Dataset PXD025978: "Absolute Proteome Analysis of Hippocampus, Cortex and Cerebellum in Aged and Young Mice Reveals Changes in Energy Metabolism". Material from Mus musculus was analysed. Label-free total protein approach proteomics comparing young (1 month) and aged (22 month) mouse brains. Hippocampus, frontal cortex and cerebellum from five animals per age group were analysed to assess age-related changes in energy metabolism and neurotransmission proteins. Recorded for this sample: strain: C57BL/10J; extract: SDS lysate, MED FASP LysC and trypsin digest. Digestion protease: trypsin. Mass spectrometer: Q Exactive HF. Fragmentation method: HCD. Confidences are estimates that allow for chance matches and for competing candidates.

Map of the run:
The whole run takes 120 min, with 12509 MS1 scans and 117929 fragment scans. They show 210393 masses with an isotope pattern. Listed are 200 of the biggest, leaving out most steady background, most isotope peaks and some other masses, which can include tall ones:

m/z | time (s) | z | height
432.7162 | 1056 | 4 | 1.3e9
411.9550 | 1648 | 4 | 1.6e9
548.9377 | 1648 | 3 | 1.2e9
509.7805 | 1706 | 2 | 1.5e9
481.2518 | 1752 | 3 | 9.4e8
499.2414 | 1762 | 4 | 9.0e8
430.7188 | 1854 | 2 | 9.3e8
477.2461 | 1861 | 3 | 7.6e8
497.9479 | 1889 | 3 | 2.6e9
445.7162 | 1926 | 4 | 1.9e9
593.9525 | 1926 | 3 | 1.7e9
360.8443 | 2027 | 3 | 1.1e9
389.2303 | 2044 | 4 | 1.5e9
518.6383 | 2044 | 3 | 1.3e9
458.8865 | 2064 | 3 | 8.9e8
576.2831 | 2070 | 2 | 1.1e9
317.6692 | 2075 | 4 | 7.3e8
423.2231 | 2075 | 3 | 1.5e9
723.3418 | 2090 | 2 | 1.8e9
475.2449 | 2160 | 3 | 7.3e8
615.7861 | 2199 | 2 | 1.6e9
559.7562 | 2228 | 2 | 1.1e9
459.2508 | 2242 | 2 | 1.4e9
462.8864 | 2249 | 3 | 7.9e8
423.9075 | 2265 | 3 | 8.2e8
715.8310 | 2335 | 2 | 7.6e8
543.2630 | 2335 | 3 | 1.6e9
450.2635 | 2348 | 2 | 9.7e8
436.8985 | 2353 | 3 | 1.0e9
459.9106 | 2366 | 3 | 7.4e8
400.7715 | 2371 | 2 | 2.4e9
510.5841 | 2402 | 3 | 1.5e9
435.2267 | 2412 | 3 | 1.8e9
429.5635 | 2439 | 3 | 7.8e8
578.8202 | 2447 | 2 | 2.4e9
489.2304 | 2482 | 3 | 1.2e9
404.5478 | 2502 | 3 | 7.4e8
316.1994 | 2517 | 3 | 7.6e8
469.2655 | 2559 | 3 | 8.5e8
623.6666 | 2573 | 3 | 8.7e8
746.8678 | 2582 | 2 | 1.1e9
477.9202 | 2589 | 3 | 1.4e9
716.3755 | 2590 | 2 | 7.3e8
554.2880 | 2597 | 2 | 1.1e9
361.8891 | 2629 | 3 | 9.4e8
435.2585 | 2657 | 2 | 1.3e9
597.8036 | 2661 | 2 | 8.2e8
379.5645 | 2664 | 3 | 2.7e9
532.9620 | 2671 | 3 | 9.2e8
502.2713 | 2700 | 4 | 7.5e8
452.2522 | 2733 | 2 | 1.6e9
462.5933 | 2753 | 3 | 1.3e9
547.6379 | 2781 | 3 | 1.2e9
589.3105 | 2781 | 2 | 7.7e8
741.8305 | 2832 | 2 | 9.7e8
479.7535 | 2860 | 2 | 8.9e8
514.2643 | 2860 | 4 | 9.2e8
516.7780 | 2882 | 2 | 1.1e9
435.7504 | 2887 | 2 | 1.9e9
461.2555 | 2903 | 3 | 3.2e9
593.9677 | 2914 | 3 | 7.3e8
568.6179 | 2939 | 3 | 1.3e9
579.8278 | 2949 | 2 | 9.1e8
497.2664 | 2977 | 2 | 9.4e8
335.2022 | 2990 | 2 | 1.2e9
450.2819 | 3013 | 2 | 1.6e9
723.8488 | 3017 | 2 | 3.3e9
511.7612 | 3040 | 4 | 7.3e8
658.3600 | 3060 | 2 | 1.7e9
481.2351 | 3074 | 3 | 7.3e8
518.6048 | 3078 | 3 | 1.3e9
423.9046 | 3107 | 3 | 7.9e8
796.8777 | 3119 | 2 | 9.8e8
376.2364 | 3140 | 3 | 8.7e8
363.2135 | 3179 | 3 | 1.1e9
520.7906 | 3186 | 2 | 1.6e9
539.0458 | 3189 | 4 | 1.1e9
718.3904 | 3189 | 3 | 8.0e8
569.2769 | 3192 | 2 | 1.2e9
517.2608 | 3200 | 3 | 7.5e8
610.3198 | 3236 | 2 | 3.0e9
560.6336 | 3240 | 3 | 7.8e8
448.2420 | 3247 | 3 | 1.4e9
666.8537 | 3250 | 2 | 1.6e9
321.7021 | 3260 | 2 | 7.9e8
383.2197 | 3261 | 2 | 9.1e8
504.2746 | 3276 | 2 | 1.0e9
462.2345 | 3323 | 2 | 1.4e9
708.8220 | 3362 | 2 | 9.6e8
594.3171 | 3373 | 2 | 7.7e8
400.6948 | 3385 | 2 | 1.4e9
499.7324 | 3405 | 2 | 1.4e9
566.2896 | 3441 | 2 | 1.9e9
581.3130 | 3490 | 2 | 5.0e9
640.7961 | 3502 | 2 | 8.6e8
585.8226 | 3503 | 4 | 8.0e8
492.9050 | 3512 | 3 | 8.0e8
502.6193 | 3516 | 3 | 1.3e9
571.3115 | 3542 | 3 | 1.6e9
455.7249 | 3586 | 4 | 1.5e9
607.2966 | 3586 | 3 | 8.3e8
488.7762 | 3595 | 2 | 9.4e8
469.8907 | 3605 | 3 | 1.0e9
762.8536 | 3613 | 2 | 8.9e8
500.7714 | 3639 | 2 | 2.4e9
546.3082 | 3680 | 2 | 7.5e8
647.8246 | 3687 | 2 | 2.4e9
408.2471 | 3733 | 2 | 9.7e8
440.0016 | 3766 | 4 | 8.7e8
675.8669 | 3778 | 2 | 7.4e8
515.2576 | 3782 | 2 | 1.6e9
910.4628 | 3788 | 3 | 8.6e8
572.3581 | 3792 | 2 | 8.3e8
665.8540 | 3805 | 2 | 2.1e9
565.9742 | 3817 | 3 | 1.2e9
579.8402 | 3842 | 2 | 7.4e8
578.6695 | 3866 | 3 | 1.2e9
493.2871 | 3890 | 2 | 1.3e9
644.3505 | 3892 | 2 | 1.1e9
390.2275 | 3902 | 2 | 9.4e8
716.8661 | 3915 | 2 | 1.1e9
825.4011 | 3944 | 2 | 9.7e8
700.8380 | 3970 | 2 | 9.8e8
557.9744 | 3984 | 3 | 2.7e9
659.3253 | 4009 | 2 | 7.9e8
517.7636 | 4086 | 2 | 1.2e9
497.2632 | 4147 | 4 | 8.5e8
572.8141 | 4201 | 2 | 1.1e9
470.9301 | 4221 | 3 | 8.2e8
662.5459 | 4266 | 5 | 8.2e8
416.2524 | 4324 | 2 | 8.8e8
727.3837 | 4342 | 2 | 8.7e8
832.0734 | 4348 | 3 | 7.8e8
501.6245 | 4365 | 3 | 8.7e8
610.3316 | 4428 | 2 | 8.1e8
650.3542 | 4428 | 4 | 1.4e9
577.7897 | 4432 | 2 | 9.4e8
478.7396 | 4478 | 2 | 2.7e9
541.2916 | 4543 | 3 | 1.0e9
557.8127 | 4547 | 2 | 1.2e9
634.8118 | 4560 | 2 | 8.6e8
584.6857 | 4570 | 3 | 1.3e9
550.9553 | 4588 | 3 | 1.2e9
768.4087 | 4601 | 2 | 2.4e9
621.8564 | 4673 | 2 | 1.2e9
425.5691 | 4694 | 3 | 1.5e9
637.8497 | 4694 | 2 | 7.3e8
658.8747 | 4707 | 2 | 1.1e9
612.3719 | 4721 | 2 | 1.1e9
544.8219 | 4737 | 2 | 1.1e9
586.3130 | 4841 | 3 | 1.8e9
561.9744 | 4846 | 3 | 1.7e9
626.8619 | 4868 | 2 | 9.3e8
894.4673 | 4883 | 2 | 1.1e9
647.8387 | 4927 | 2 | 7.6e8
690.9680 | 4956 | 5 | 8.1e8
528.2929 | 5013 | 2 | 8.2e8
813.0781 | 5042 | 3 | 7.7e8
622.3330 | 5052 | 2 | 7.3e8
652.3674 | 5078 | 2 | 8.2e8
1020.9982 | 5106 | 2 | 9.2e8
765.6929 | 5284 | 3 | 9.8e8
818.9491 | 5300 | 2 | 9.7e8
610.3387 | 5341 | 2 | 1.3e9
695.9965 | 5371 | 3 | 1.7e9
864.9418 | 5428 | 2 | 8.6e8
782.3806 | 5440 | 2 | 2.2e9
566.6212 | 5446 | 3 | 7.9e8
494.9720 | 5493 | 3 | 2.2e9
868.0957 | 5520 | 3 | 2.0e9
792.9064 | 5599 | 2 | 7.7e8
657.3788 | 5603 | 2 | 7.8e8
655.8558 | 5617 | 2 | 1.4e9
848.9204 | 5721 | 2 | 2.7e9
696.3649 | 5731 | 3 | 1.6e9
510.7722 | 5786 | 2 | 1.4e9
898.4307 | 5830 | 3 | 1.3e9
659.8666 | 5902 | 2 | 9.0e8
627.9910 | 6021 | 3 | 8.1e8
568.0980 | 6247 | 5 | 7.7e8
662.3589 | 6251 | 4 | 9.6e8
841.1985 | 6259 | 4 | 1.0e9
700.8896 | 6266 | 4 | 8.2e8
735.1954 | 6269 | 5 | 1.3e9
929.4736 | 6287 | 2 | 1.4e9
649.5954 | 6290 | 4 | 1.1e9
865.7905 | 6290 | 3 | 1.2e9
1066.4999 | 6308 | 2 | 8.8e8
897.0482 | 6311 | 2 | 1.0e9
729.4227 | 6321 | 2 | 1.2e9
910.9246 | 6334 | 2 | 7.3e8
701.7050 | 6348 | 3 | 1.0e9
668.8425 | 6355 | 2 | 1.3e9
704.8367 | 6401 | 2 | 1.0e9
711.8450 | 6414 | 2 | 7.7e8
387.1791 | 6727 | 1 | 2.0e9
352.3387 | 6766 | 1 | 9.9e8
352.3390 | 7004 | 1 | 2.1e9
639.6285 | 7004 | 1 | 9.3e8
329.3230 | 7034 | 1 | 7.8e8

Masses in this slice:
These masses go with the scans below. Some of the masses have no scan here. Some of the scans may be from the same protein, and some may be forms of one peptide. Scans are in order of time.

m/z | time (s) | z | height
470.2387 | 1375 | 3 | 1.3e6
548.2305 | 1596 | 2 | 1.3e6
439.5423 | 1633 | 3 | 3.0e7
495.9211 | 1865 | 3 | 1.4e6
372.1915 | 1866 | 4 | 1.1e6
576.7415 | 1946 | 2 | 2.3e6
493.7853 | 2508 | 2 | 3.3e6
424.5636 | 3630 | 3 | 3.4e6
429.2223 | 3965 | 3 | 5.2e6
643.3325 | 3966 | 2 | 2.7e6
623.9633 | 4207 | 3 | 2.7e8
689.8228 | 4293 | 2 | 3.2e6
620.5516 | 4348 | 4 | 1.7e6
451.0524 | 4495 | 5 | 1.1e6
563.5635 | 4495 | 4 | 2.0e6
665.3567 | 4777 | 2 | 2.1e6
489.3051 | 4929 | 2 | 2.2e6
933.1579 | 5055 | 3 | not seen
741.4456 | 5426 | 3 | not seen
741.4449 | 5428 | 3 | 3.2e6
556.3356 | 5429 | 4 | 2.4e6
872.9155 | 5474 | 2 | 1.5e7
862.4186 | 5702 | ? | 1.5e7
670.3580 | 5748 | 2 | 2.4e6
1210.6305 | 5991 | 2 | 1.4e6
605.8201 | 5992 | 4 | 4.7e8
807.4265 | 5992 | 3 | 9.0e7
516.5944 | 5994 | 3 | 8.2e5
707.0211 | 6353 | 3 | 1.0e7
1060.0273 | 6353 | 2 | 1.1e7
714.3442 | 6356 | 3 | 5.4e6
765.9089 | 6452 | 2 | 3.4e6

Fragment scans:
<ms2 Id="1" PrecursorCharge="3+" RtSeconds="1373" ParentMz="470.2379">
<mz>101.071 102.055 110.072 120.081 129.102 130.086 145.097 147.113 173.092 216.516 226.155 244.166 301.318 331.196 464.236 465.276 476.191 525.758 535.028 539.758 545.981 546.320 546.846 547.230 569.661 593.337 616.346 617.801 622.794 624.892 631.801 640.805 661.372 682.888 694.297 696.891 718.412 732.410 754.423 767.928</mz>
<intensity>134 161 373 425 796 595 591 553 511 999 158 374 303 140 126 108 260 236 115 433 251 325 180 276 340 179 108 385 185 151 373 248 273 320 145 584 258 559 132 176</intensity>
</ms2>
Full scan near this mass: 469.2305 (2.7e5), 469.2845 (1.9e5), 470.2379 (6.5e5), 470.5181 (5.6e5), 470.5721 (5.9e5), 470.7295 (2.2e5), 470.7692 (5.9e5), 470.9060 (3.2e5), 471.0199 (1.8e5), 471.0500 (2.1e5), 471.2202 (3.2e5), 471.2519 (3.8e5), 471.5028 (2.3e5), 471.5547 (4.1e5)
Interpreted peaks: {"y1": 147.11, "y3": 331.20, "y5": 616.35, "b4": 476.19, "b5": 547.23, "b6": 694.30, "b9(2+)": 539.76, "b11(2+)": 631.80, "y1-H2O": 129.10, "y1-NH3": 130.09, "y11-H2O(2+)": 617.80, "b11-H2O(2+)": 622.79, "parent-H2O(3+)": 464.24, "imm E": 102.06, "imm F": 120.08}
Proposed peptide: RCSEAFVREPSK
Chance of being right: 99%

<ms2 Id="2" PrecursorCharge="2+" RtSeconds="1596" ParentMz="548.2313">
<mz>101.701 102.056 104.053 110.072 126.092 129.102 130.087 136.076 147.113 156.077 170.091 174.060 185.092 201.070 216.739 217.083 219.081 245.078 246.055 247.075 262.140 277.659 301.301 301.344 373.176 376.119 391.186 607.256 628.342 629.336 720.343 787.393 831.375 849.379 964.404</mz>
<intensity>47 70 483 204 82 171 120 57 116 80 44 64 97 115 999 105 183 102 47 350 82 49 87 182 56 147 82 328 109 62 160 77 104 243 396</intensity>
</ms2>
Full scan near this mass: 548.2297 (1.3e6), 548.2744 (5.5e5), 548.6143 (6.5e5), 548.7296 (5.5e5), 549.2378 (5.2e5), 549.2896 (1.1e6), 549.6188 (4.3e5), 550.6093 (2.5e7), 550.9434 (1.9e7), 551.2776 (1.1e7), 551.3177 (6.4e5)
Interpreted peaks: {"y1": 147.11, "y2": 262.14, "y3": 391.19, "y5": 607.26, "y6": 720.34, "y7": 849.38, "y8": 964.40, "b2": 247.08, "b3": 376.12, "y1-H2O": 129.10, "y1-NH3": 130.09, "y3-H2O": 373.18, "y7-H2O": 831.38, "a2": 219.08, "int. SE": 217.08, "int. DE": 245.08, "imm E": 102.06, "imm M": 104.05}
Proposed peptide: MDELSEEDK
Chance of being right: 99%

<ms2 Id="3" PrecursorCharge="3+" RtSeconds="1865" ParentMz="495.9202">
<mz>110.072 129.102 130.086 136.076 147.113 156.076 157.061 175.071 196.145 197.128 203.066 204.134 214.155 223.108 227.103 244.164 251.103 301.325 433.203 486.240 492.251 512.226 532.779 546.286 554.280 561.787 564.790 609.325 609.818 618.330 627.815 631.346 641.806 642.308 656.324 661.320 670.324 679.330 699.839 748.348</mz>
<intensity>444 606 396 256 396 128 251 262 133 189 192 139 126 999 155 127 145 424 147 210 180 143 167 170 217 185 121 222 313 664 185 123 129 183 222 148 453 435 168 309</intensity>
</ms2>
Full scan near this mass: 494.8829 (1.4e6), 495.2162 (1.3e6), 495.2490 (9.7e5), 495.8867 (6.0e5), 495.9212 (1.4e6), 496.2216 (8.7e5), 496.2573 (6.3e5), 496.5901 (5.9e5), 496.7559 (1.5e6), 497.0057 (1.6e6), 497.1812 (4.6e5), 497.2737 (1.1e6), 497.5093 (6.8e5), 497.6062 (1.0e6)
Interpreted peaks: {"y1": 147.11, "y2": 204.13, "y10(2+)": 561.79, "y11(2+)": 618.33, "b2": 251.10, "b9(2+)": 532.78, "b12(2+)": 670.32, "y1-H2O": 129.10, "y1-NH3": 130.09, "y11-H2O(2+)": 609.33, "y11-NH3(2+)": 609.82, "b12-H2O(2+)": 661.32, "a2": 223.11, "int. DS-CO": 175.07, "int. DS": 203.07, "imm Y": 136.08}
Proposed peptide: SYLSRVSRDSMGK
Chance of being right: 90%

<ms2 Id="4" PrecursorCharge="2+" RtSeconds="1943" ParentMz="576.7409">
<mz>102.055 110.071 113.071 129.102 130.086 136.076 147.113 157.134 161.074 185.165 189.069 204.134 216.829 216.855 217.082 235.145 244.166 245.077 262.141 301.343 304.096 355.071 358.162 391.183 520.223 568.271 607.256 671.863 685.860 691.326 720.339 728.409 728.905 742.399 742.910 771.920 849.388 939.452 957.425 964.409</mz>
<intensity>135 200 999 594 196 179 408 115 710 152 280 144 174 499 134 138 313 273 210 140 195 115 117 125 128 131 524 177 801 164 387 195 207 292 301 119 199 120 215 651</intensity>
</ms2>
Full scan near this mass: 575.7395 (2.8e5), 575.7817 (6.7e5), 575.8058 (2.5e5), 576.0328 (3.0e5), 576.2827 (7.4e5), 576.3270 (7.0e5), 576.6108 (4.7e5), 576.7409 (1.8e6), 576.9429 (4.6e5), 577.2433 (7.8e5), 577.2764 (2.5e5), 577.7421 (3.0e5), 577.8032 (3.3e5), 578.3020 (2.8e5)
Against scan 2, the neutral mass is about 57.02 Da heavier. Recurring here: that scan's y1, y2, y3, y5, y6, y7 and y8. Shifted by that mass: that scan's b2 to 304.10 (b3 here).
Interpreted peaks: {"y1": 147.11, "y2": 262.14, "y3": 391.18, "y4": 520.22, "y5": 607.26, "y6": 720.34, "y7": 849.39, "y8": 964.41, "b2": 189.07, "b3": 304.10, "y1-H2O": 129.10, "y1-NH3": 130.09, "a2": 161.07, "int. DEL": 358.16, "imm E": 102.06}
Proposed peptide: GMDELSEEDK
Chance of being right: 99%

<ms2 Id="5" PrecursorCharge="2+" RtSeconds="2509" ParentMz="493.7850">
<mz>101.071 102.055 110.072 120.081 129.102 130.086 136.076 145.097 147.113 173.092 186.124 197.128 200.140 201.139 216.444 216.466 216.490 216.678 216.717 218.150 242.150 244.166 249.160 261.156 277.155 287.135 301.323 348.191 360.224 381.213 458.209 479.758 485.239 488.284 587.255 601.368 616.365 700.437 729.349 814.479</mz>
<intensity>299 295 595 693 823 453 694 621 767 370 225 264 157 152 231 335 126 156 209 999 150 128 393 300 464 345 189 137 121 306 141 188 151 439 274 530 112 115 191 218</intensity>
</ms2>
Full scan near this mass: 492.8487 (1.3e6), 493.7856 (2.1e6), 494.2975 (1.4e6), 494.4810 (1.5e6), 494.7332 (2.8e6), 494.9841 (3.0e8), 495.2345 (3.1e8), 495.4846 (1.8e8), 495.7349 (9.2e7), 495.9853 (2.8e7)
Interpreted peaks: {"y1": 147.11, "y2": 261.16, "y3": 360.22, "y5": 488.28, "y6": 601.37, "y7": 700.44, "y8": 814.48, "b2": 173.09, "b3": 287.14, "y1-H2O": 129.10, "y1-NH3": 130.09, "a2": 145.10, "int. LGA": 242.15}
Proposed peptide: TANVLGAVNK
Chance of being right: 99%

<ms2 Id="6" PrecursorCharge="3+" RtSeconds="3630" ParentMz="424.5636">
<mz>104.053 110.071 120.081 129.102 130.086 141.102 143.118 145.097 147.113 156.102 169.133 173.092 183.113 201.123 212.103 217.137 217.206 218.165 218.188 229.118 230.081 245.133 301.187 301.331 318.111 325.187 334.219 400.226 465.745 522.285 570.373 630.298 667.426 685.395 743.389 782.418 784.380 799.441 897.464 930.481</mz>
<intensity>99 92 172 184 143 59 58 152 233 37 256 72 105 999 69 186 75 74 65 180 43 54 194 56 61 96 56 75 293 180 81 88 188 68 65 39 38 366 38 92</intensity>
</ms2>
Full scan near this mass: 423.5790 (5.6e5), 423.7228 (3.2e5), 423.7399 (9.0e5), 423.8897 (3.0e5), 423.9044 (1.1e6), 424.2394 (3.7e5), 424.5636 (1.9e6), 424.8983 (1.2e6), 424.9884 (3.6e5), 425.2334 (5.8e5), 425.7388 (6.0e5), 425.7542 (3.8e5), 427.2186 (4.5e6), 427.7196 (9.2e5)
Interpreted peaks: {"y1": 147.11, "y3": 301.19, "y5": 570.37, "y6": 685.40, "y7": 799.44, "y7(2+)": 400.23, "y8": 930.48, "y8(2+)": 465.75, "y9(2+)": 522.29, "b2": 229.12, "y1-H2O": 129.10, "y1-NH3": 130.09, "y7-NH3": 782.42, "a2": 201.12, "int. LM-CO": 217.14, "int. LM": 245.13, "imm M": 104.05}
Proposed peptide: DLLMNDRLPGK
Chance of being right: 99%

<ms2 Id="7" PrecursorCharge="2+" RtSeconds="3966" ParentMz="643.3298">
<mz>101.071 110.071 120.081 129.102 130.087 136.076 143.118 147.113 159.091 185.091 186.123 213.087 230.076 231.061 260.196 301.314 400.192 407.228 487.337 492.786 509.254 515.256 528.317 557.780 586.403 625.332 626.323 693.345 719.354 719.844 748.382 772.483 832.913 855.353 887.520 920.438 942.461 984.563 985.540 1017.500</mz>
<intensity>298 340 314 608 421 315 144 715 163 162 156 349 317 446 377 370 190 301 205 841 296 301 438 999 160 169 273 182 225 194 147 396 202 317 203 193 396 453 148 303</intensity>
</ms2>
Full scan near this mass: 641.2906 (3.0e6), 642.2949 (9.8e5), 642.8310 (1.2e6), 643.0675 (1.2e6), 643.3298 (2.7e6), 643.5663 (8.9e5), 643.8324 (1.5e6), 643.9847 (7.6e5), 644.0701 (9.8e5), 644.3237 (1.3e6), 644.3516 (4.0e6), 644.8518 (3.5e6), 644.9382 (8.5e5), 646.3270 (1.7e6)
Interpreted peaks: {"y1": 147.11, "y2": 260.20, "y4": 487.34, "y5": 586.40, "y6": 772.48, "y8": 984.56, "y8(2+)": 492.79, "b2": 231.06, "y1-H2O": 129.10, "y1-NH3": 130.09, "imm W": 159.09}
Proposed peptide: DDAPDWVARIK
Chance of being right: 99%

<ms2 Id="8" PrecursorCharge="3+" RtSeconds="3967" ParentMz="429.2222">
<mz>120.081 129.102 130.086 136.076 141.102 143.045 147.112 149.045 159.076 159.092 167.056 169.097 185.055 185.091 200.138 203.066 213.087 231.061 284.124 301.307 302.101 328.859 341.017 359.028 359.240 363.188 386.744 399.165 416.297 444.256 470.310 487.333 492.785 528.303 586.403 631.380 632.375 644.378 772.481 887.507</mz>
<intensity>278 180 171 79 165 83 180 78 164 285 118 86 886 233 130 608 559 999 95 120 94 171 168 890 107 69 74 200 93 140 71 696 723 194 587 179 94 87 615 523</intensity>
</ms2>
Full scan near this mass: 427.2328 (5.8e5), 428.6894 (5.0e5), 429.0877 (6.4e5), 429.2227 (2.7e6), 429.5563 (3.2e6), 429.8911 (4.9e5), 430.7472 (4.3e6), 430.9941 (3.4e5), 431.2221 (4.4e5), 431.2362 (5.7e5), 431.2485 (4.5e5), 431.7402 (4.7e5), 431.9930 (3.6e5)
The same neutral mass as scan 7, at another charge and at about the same time. Recurring here: scan 7's b2, y1, y4, y5, y6 and y8(2+).
Interpreted peaks: {"y1": 147.11, "y3": 416.30, "y4": 487.33, "y5": 586.40, "y6": 772.48, "y6(2+)": 386.74, "y7": 887.51, "y7(2+)": 444.26, "y8(2+)": 492.79, "y8(3+)": 328.86, "y9(2+)": 528.30, "b2": 231.06, "b3": 302.10, "y1-H2O": 129.10, "y1-NH3": 130.09, "y3-NH3(2+)": 200.14, "y4-NH3": 470.31, "a2": 203.07, "int. AP-CO": 141.10, "int. AP": 169.10, "int. PD-CO": 185.09, "int. PD": 213.09, "int. DAP": 284.12, "int. PDW": 399.17, "imm W": 159.09}
Proposed peptide: DDAPDWVARIK
Chance of being right: 99%

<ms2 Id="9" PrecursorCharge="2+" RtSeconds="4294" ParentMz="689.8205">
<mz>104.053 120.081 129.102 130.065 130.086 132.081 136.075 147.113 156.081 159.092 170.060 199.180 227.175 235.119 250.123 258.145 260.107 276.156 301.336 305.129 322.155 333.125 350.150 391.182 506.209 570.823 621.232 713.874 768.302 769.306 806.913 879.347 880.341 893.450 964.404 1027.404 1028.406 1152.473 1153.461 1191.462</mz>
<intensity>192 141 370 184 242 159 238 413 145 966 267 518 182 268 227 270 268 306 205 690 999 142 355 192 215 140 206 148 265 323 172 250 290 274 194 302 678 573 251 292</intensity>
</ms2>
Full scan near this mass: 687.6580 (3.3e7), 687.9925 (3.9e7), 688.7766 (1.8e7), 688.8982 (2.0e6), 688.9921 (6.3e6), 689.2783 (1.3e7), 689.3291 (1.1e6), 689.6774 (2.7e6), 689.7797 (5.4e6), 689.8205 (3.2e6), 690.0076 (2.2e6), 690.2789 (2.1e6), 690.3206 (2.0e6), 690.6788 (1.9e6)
Compared with scan 4, this peptide measures about 226.16 Da heavier. The peaks in common include that scan's y1, y3 and y8.
Interpreted peaks: {"y1": 147.11, "y3": 391.18, "y8": 964.40, "y10": 1152.47, "b2": 227.18, "y1-H2O": 129.10, "y1-NH3": 130.09, "a2": 199.18, "imm M": 104.05}
Proposed peptide: ILGMDELSEEDK
Chance of being right: 65%

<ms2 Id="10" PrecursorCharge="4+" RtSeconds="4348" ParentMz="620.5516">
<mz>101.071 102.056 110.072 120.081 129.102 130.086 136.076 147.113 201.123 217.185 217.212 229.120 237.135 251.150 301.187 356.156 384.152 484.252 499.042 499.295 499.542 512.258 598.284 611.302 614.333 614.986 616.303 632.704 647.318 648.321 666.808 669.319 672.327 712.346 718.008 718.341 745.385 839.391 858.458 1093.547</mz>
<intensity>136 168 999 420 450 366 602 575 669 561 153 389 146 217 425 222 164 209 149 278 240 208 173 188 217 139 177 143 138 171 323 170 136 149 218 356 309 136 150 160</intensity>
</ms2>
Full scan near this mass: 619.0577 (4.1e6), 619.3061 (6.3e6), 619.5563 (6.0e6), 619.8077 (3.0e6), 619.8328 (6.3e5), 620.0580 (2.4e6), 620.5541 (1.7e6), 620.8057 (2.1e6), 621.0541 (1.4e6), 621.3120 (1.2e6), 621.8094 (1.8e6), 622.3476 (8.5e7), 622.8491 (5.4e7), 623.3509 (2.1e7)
Interpreted peaks: {"y1": 147.11, "y8(2+)": 512.26, "y10(2+)": 598.28, "y11(2+)": 666.81, "y14(2+)": 839.39, "y17(3+)": 672.33, "y18(3+)": 718.01, "b2": 229.12, "y1-H2O": 129.10, "y1-NH3": 130.09, "a2": 201.12, "parent-NH3(4+)": 616.30, "int. VH": 237.14, "int. HL": 251.15, "imm H": 110.07, "imm F": 120.08, "y18(3+) 13C": 718.34}
Proposed peptide: DLVHLSHTMLHGDGTNRWFDK
Chance of being right: 90%

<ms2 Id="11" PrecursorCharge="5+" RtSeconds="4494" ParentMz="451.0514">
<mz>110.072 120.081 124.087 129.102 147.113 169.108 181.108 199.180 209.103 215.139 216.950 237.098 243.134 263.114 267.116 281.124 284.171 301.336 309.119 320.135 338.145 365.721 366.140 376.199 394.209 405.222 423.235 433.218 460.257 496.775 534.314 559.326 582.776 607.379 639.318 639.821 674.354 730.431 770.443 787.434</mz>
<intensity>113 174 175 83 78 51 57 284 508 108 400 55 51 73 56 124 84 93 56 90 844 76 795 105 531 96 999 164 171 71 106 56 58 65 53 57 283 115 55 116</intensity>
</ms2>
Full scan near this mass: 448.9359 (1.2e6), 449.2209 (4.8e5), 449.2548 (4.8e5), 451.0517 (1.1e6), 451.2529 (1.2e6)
Interpreted peaks: {"y1": 147.11, "y2": 284.17, "y4": 534.31, "y6": 730.43, "y6(2+)": 365.72, "b2": 243.13, "y1-H2O": 129.10, "b11-H2O(2+)": 639.32, "a2": 215.14, "imm H": 110.07, "imm F": 120.08, "b11-H2O(2+) 13C": 639.82}
Proposed peptide: IEEDFPHIRSALLPVLHHK
Chance of being right: 90%

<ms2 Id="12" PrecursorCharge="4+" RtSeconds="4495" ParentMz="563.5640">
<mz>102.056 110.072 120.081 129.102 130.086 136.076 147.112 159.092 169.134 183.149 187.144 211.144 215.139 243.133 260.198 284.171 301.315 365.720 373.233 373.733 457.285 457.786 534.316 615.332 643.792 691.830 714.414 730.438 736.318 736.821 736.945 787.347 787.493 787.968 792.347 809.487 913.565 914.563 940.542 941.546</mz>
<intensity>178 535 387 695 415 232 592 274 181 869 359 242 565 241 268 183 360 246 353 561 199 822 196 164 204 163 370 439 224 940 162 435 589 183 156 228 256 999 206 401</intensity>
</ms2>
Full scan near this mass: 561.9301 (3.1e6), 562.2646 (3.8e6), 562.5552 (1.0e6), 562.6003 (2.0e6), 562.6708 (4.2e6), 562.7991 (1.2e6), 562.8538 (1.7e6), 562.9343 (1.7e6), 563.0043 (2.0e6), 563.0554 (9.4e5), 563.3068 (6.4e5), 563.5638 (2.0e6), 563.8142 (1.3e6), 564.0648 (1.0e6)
Same neutral mass as scan 11, at another charge and at about the same time. Shared peaks include scan 11's b2, y1, y2, y4, y6 and y6(2+).
Interpreted peaks: {"y1": 147.11, "y2": 284.17, "y4": 534.32, "y6": 730.44, "y6(2+)": 365.72, "y14(2+)": 809.49, "y16(2+)": 940.54, "b2": 243.13, "y1-H2O": 129.10, "y1-NH3": 130.09, "a2": 215.14, "imm E": 102.06, "imm H": 110.07, "imm F": 120.08}
Proposed peptide: IEEDFPHIRSALLPVLHHK
Chance of being right: 90%

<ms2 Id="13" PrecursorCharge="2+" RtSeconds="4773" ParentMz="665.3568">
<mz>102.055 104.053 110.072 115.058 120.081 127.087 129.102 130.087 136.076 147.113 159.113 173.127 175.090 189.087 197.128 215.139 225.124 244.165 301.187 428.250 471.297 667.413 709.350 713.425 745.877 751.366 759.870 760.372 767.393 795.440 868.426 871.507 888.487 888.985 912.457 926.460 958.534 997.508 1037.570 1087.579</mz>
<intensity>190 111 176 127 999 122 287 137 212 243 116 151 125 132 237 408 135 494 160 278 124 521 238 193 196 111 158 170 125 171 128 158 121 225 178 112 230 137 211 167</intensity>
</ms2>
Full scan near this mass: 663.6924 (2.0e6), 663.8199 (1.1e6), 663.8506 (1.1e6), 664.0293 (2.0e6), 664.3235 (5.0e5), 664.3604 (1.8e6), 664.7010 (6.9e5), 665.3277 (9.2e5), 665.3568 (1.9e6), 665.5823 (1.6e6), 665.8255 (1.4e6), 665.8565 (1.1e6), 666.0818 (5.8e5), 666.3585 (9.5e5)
Interpreted peaks: {"y1": 147.11, "y2": 244.17, "y3": 301.19, "y5": 471.30, "y7": 667.41, "y9": 871.51, "y10": 958.53, "y11": 1087.58, "y1-H2O": 129.10, "y1-NH3": 130.09, "b2-H2O": 225.12, "a1": 102.06, "a2": 215.14, "int. PV": 197.13, "imm F": 120.08}
Proposed peptide: EIESGFPVGLGPK
Chance of being right: 99%

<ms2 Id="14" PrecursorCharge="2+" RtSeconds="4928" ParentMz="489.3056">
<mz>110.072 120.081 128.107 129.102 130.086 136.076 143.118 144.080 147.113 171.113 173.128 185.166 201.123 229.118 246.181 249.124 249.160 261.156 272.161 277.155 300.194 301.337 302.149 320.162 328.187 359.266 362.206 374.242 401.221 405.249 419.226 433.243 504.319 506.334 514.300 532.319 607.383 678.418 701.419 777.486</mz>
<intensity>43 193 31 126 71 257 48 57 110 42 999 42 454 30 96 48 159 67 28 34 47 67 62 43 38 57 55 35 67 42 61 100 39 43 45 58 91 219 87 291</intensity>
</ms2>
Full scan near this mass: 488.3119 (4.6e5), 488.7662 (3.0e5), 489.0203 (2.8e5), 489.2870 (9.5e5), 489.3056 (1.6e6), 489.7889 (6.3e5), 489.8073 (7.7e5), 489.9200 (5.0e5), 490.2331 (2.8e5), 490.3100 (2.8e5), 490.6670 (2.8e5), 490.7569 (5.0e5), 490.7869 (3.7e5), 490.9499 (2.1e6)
Interpreted peaks: {"y1": 147.11, "y2": 246.18, "y3": 359.27, "y4": 506.33, "y5": 607.38, "y6": 678.42, "y7": 777.49, "b2": 201.12, "b3": 300.19, "y1-H2O": 129.10, "y1-NH3": 130.09, "a2": 173.13, "int. VA-CO": 143.12, "int. VA": 171.11, "int. TF": 249.12, "int. VAT": 272.16, "int. ATF-H2O": 302.15, "int. ATF": 320.16, "int. TFI": 362.21, "int. VATF": 419.23, "int. ATFI": 433.24, "imm F": 120.08}
Proposed peptide: SLVATFIVK
Chance of being right: 99%

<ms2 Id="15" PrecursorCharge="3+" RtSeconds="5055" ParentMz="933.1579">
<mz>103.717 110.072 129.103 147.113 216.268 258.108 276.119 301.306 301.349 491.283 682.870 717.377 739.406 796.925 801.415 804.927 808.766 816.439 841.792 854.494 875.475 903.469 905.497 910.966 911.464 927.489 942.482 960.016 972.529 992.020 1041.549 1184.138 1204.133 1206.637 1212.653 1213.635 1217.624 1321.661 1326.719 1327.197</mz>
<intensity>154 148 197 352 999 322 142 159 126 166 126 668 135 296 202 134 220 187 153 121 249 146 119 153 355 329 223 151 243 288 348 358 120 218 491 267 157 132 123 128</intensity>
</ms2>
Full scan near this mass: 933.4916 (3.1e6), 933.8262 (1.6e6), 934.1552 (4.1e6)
Interpreted peaks: {"y1": 147.11, "b8": 854.49, "b12": 1326.72, "y1-H2O": 129.10, "parent-NH3(3+)": 927.49, "imm H": 110.07}
Proposed peptide: TLRAGLLEPEVFHLNPARSDTDAFK
Chance of being right: 60%
Next best: EQKIKEHVSTVNELEELQLQFQK 5%

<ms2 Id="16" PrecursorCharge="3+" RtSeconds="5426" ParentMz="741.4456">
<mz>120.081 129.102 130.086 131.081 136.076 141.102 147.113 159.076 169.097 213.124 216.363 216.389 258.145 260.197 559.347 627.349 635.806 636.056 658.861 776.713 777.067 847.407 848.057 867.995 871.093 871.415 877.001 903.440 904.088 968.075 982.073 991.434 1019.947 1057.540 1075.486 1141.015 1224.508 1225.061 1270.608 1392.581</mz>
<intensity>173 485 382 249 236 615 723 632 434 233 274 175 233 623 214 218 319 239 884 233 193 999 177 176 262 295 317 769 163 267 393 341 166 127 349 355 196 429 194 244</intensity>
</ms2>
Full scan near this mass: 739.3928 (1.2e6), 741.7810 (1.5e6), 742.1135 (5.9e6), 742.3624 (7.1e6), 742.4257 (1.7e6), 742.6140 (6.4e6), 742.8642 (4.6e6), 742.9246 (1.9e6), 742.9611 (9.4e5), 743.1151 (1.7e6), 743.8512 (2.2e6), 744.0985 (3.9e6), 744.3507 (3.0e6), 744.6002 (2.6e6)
Interpreted peaks: {"y1": 147.11, "y2": 260.20, "b16(2+)": 877.00, "b18(2+)": 982.07, "y1-H2O": 129.10, "y1-NH3": 130.09, "y18-H2O(2+)": 968.08, "b16-H2O(2+)": 868.00}
Proposed peptide: RIVLIDDSIVRGNTISPIIK
Chance of being right: 60%

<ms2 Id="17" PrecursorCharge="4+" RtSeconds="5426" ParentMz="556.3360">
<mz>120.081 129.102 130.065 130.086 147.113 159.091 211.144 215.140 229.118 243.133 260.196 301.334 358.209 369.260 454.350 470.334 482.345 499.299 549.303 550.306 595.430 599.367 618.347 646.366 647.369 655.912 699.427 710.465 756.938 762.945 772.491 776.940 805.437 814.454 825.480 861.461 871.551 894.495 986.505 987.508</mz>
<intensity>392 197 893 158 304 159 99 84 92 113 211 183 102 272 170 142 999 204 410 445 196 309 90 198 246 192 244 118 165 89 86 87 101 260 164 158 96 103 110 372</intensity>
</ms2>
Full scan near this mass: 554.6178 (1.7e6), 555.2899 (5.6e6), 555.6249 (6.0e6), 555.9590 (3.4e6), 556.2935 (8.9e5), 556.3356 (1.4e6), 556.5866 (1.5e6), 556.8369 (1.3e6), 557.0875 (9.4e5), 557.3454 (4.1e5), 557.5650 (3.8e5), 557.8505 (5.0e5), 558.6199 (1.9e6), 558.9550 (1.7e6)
Interpreted peaks: {"y1": 147.11, "y2": 260.20, "y4": 470.33, "y11(2+)": 599.37, "y12(2+)": 655.91, "y13(2+)": 699.43, "y14(2+)": 756.94, "y15(2+)": 814.45, "b3": 369.26, "b4": 482.35, "b5": 595.43, "b7": 825.48, "b14(2+)": 776.94, "y1-H2O": 129.10, "y1-NH3": 130.09, "b8-H2O": 894.50, "a4": 454.35, "int. PI": 211.14, "int. TI": 215.14, "int. ID": 229.12}
Proposed peptide: RIVLIDDSIVRGNTISPIIK
Chance of being right: 99%

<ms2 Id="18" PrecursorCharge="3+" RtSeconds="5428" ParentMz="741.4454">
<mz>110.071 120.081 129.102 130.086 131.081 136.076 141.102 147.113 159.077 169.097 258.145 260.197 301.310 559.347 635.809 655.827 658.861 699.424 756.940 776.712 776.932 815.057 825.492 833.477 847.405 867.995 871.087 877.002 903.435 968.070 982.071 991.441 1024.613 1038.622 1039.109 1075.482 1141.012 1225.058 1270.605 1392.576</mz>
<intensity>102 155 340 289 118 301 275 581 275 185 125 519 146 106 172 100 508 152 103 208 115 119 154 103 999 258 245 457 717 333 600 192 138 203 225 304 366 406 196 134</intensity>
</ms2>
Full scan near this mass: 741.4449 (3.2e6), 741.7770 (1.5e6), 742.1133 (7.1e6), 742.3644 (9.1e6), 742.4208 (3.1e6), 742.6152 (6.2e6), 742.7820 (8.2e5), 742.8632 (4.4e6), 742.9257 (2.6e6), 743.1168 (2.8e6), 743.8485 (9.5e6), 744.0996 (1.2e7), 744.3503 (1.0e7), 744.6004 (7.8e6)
The same neutral mass as scan 17, in a different charge state and at about the same time. The peaks in common include that scan's b7, b14(2+), y1, y2, y13(2+) and y14(2+).
Interpreted peaks: {"y1": 147.11, "y2": 260.20, "y13(2+)": 699.42, "y14(2+)": 756.94, "b7": 825.49, "b14(2+)": 776.93, "b15(2+)": 833.48, "b16(2+)": 877.00, "b18(2+)": 982.07, "b19(2+)": 1038.62, "y1-H2O": 129.10, "y1-NH3": 130.09, "y18-H2O(2+)": 968.07, "y19-H2O(2+)": 1024.61, "b16-H2O(2+)": 868.00}
Proposed peptide: RIVLIDDSIVRGNTISPIIK
Chance of being right: 90%

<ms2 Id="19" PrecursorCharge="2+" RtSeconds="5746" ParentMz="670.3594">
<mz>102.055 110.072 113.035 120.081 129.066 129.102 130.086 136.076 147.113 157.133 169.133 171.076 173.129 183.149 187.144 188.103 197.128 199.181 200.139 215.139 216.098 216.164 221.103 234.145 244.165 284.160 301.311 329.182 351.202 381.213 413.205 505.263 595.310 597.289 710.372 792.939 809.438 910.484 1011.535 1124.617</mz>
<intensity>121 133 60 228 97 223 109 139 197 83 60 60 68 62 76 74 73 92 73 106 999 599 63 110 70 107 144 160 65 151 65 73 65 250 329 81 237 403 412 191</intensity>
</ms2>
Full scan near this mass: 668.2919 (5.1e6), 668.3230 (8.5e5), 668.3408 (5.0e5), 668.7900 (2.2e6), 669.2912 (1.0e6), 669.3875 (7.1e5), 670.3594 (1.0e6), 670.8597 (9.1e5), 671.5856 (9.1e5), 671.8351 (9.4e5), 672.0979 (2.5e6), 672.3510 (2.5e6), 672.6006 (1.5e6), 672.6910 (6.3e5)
Interpreted peaks: {"y1": 147.11, "y2": 234.15, "y3": 381.21, "y5": 597.29, "y6": 710.37, "y7": 809.44, "y8": 910.48, "y9": 1011.54, "y10": 1124.62, "b2": 216.10, "b3": 329.18, "y1-H2O": 129.10, "y1-NH3": 130.09, "b4-NH3": 413.21, "a2": 188.10, "int. LT-CO": 187.14, "int. LT-H2O": 197.13, "int. LT": 215.14, "imm E": 102.06, "imm F": 120.08}
Proposed peptide: TNLTTVLSEFSK
Chance of being right: 99%

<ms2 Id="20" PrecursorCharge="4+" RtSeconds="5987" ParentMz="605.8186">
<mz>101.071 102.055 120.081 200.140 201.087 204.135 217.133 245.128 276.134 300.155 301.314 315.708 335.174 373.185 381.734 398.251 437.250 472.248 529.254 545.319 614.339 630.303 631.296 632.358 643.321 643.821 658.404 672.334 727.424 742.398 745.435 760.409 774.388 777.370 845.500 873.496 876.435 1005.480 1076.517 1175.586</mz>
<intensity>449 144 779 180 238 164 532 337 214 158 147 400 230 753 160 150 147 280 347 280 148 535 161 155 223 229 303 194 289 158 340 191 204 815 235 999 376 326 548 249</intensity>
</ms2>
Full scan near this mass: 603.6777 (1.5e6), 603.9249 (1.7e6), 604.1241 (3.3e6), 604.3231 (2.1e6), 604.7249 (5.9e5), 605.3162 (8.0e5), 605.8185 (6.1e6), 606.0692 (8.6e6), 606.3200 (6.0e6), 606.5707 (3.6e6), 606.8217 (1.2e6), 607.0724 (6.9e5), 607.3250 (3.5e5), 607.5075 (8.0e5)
Interpreted peaks: {"y2": 204.14, "y3": 335.17, "y5": 529.25, "y6": 630.30, "y7": 777.37, "y8": 876.44, "y9": 1005.48, "y10": 1076.52, "y11": 1175.59, "y14(2+)": 774.39, "b3": 398.25, "b4": 545.32, "b5": 658.40, "b6": 745.44, "b7": 873.50, "b7(2+)": 437.25, "y12-H2O(2+)": 643.32, "b6-H2O": 727.42, "b10-H2O(2+)": 614.34, "a7": 845.50, "int. AE": 201.09, "int. PF-CO": 217.13, "int. PF": 245.13, "int. FQ": 276.13, "int. VAE": 300.16, "int. QPF": 373.19, "int. PFQVAE": 672.33, "imm Q": 101.07, "imm E": 102.06, "imm F": 120.08, "y12-H2O(2+) 13C": 643.82}
Proposed peptide: IQRFLSQPFQVAEVFTGHMGK
Chance of being right: 99%

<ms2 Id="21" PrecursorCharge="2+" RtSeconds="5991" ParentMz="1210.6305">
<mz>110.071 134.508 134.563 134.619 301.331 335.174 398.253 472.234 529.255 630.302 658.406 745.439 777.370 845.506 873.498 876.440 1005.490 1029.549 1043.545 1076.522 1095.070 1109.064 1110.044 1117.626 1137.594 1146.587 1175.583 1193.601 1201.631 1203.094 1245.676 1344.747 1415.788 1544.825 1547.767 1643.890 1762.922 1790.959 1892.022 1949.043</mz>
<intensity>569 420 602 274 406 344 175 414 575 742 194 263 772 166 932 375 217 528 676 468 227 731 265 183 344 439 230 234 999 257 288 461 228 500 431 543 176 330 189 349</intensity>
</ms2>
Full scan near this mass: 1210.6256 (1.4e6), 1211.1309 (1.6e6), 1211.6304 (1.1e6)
Same neutral mass as scan 20, in a different charge state and at about the same time. The peaks in common include scan 20's y3, y5, y6, y7, y8, y9, y10 and y11.
Interpreted peaks: {"y3": 335.17, "y4": 472.23, "y5": 529.26, "y6": 630.30, "y7": 777.37, "y8": 876.44, "y9": 1005.49, "y10": 1076.52, "y11": 1175.58, "y14": 1547.77, "b3": 398.25, "b5": 658.41, "b6": 745.44, "b7": 873.50, "b9": 1117.63, "b10": 1245.68, "b11": 1344.75, "b12": 1415.79, "b13": 1544.83, "b14": 1643.89, "b15": 1790.96, "b16": 1892.02, "b17": 1949.04, "b18(2+)": 1043.55, "b19(2+)": 1109.06, "b20(2+)": 1137.59, "a7": 845.51, "parent-H2O(2+)": 1201.63, "imm H": 110.07}
Proposed peptide: IQRFLSQPFQVAEVFTGHMGK
Chance of being right: 99%

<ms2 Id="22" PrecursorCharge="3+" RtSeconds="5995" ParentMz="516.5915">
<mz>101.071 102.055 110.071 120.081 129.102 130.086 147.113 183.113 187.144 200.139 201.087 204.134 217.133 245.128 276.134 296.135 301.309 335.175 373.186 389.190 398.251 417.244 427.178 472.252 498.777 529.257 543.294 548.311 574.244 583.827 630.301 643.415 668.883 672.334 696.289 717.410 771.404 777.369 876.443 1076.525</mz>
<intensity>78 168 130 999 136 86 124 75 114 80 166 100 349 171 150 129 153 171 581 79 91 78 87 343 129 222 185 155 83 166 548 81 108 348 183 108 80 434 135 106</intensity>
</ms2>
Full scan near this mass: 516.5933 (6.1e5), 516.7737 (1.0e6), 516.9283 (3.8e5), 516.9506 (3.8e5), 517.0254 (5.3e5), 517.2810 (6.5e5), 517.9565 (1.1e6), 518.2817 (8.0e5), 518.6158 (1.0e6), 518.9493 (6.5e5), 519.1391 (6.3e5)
Relative to scan 20, this peptide measures about 872.49 Da lighter. The two peak together, so the shorter may have broken off the longer in the ion source. Recurring here: that scan's y2, y3, y5, y6, y7 and y8.
Interpreted peaks: {"y1": 147.11, "y2": 204.13, "y3": 335.18, "y5": 529.26, "y6": 630.30, "y7": 777.37, "y7(2+)": 389.19, "y8": 876.44, "b2": 245.13, "b3": 373.19, "b4": 472.25, "b5": 543.29, "b6": 672.33, "b7": 771.40, "y1-H2O": 129.10, "y1-NH3": 130.09, "a2": 217.13, "int. AE": 201.09, "int. FQ": 276.13, "int. TGH": 296.14, "int. TGHM": 427.18, "imm Q": 101.07, "imm E": 102.06, "imm H": 110.07, "imm F": 120.08}
Proposed peptide: PFQVAEVFTGHMGK
Chance of being right: 99%

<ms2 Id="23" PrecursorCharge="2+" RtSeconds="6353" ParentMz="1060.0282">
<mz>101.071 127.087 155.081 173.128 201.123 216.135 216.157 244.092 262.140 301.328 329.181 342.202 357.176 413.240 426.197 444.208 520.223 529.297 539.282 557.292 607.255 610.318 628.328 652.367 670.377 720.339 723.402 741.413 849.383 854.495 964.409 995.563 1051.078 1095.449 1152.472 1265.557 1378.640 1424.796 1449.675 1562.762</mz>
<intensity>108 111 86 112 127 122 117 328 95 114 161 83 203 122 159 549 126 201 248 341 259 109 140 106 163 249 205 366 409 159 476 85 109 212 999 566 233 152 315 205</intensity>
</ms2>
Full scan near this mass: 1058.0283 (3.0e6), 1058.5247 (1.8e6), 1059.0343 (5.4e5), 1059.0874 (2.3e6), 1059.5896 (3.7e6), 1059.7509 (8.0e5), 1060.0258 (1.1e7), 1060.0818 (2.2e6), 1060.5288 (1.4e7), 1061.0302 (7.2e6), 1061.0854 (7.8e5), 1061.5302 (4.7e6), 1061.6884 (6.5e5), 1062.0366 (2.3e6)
Against scan 4, this peptide measures about 966.57 Da heavier. The peaks in common include that scan's y2, y4, y5, y6, y7 and y8.
Interpreted peaks: {"y2": 262.14, "y4": 520.22, "y5": 607.26, "y6": 720.34, "y7": 849.38, "y8": 964.41, "y9": 1095.45, "y10": 1152.47, "y11": 1265.56, "y12": 1378.64, "y13": 1449.68, "y14": 1562.76, "b2": 201.12, "b3": 329.18, "b4": 444.21, "b5": 557.29, "b6": 670.38, "b7": 741.41, "b8": 854.50, "b4-H2O": 426.20, "b5-H2O": 539.28, "b6-H2O": 652.37, "b7-H2O": 723.40, "a2": 173.13, "a5": 529.30, "int. QD": 244.09, "int. DII": 342.20, "int. LQD": 357.18, "int. DIIA": 413.24, "imm Q": 101.07}
Proposed peptide: SLQDIIAILGMDELSEEDK
Chance of being right: 99%

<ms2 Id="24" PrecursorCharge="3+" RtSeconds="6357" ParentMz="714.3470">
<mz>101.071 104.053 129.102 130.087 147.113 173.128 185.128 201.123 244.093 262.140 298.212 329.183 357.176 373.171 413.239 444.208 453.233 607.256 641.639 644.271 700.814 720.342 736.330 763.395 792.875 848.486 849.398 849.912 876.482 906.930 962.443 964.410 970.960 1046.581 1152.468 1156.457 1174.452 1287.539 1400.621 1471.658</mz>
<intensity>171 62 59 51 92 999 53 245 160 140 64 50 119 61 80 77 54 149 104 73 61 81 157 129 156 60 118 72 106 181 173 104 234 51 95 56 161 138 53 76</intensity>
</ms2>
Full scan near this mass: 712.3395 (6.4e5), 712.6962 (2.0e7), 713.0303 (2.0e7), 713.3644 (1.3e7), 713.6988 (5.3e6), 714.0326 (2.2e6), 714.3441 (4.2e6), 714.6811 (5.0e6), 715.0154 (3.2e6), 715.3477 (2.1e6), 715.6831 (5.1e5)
Interpreted peaks: no assignments
Proposed peptide: unknown

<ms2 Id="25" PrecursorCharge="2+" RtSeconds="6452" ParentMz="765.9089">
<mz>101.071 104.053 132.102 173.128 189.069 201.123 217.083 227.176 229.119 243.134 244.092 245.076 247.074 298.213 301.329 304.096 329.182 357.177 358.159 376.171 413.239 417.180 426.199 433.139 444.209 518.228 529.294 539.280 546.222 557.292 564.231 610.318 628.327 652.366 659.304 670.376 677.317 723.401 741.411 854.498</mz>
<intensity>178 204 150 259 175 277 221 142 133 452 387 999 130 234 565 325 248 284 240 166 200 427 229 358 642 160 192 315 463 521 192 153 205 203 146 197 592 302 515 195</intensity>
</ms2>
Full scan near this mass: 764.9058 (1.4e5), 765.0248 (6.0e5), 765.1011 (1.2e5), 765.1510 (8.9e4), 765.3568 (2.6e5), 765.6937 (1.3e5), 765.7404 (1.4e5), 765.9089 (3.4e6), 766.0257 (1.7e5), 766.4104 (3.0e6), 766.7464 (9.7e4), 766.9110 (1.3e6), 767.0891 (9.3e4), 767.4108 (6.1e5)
Compared with scan 23, this peptide measures about 588.24 Da lighter. The peaks in common include scan 23's b2, b3, b4, b5, b6, b7 and b8. Moved by the same mass: that scan's y6 to 132.10 (y1 here), y8 to 376.17 (y3 here), y10 to 564.23 (y5 here), y11 to 677.32 (y6 here).
Interpreted peaks: {"y1": 132.10, "y3": 376.17, "y5": 564.23, "y6": 677.32, "b2": 201.12, "b3": 329.18, "b4": 444.21, "b5": 557.29, "b6": 670.38, "b7": 741.41, "b8": 854.50, "y2-H2O": 243.13, "y3-H2O": 358.16, "y5-H2O": 546.22, "y6-H2O": 659.30, "b4-H2O": 426.20, "b5-H2O": 539.28, "b6-H2O": 652.37, "b7-H2O": 723.40, "a2": 173.13, "int. GM": 189.07, "int. DE-CO": 217.08, "int. II": 227.18, "int. DI": 229.12, "int. QD": 244.09, "int. DE": 245.08, "int. MD": 247.07, "int. IIA": 298.21, "int. GMD": 304.10, "int. LQD": 357.18, "int. DIIA": 413.24, "int. LGMD": 417.18, "int. GMDE": 433.14, "imm Q": 101.07, "imm M": 104.05}
Proposed peptide: SLQDIIAILGMDEL
Chance of being right: 99%

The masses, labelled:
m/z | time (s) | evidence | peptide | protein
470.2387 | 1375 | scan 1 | RCSEAFVREPSK | Cpt2
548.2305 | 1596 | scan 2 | MDELSEEDK | Atp5f1b
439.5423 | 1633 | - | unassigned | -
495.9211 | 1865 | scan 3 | SYLSRVSRDSMGK | Frmpd3
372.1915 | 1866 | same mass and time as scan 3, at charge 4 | SYLSRVSRDSMGK | Frmpd3
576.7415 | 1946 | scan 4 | GMDELSEEDK | Atp5f1b
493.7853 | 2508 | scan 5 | TANVLGAVNK | Pds5b
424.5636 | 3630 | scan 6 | DLLMNDRLPGK | Pds5b
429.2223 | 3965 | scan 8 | DDAPDWVARIK | Ppat
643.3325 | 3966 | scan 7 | DDAPDWVARIK | Ppat
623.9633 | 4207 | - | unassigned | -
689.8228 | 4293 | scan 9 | ILGMDELSEEDK (uncertain) | Atp5f1b, if the peptide is right
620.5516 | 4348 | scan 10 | DLVHLSHTMLHGDGTNRWFDK | Cpt2
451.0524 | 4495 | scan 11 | IEEDFPHIRSALLPVLHHK | Pds5b
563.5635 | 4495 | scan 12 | IEEDFPHIRSALLPVLHHK | Pds5b
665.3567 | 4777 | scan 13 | EIESGFPVGLGPK | Frmpd3
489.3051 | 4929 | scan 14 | SLVATFIVK | Pds5b
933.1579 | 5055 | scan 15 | TLRAGLLEPEVFHLNPARSDTDAFK (uncertain) | Cpt2, if the peptide is right
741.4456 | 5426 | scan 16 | RIVLIDDSIVRGNTISPIIK (uncertain) | Ppat, if the peptide is right
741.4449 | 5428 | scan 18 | RIVLIDDSIVRGNTISPIIK | Ppat
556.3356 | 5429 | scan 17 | RIVLIDDSIVRGNTISPIIK | Ppat
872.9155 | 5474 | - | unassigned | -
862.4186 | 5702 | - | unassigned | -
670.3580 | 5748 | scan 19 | TNLTTVLSEFSK | Frmpd3
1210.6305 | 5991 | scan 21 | IQRFLSQPFQVAEVFTGHMGK | Atp5f1b
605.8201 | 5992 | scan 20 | IQRFLSQPFQVAEVFTGHMGK | Atp5f1b
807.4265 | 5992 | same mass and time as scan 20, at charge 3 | IQRFLSQPFQVAEVFTGHMGK | Atp5f1b
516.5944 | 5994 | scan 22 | PFQVAEVFTGHMGK | Atp5f1b
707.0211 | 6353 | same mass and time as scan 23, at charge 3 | SLQDIIAILGMDELSEEDK | Atp5f1b
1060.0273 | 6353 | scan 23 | SLQDIIAILGMDELSEEDK | Atp5f1b
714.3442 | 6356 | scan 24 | unassigned | -
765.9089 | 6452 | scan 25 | SLQDIIAILGMDEL | Atp5f1b

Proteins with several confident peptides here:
- Scans 1 and 10: 2 peptides of Carnitine O-palmitoyltransferase 2, mitochondrial (Cpt2, P52825). These scans cover residues 334-354 and 511-522 of its 658 residues. Scan 15 may belong here too.
- Scans 2, 4, 20, 21, 22, 23 and 25: 6 peptides of ATP synthase F(1) complex catalytic subunit beta, mitochondrial (Atp5f1b, P56480). These scans cover residues 433-451 and 460-480 of its 529 residues. Scan 9 may belong here too.
- Scans 3, 13 and 19: 3 peptides of Frmpd3 (Frmpd3, A0A3G0YW97). These scans cover residues 400-411, 1073-1085 and 1435-1447 of its 1777 residues.
- Scans 5, 6, 11, 12 and 14: 4 peptides of Sister chromatid cohesion protein PDS5 homolog B (Pds5b, Q4VA53). These scans cover residues 699-717, 787-806 and 1127-1136 of its 1446 residues.
- Scans 7, 8, 17 and 18: 2 peptides of Amidophosphoribosyltransferase (Ppat, Q8CIH9). These scans cover residues 164-174 and 384-403 of its 517 residues. Scan 16 may belong here too.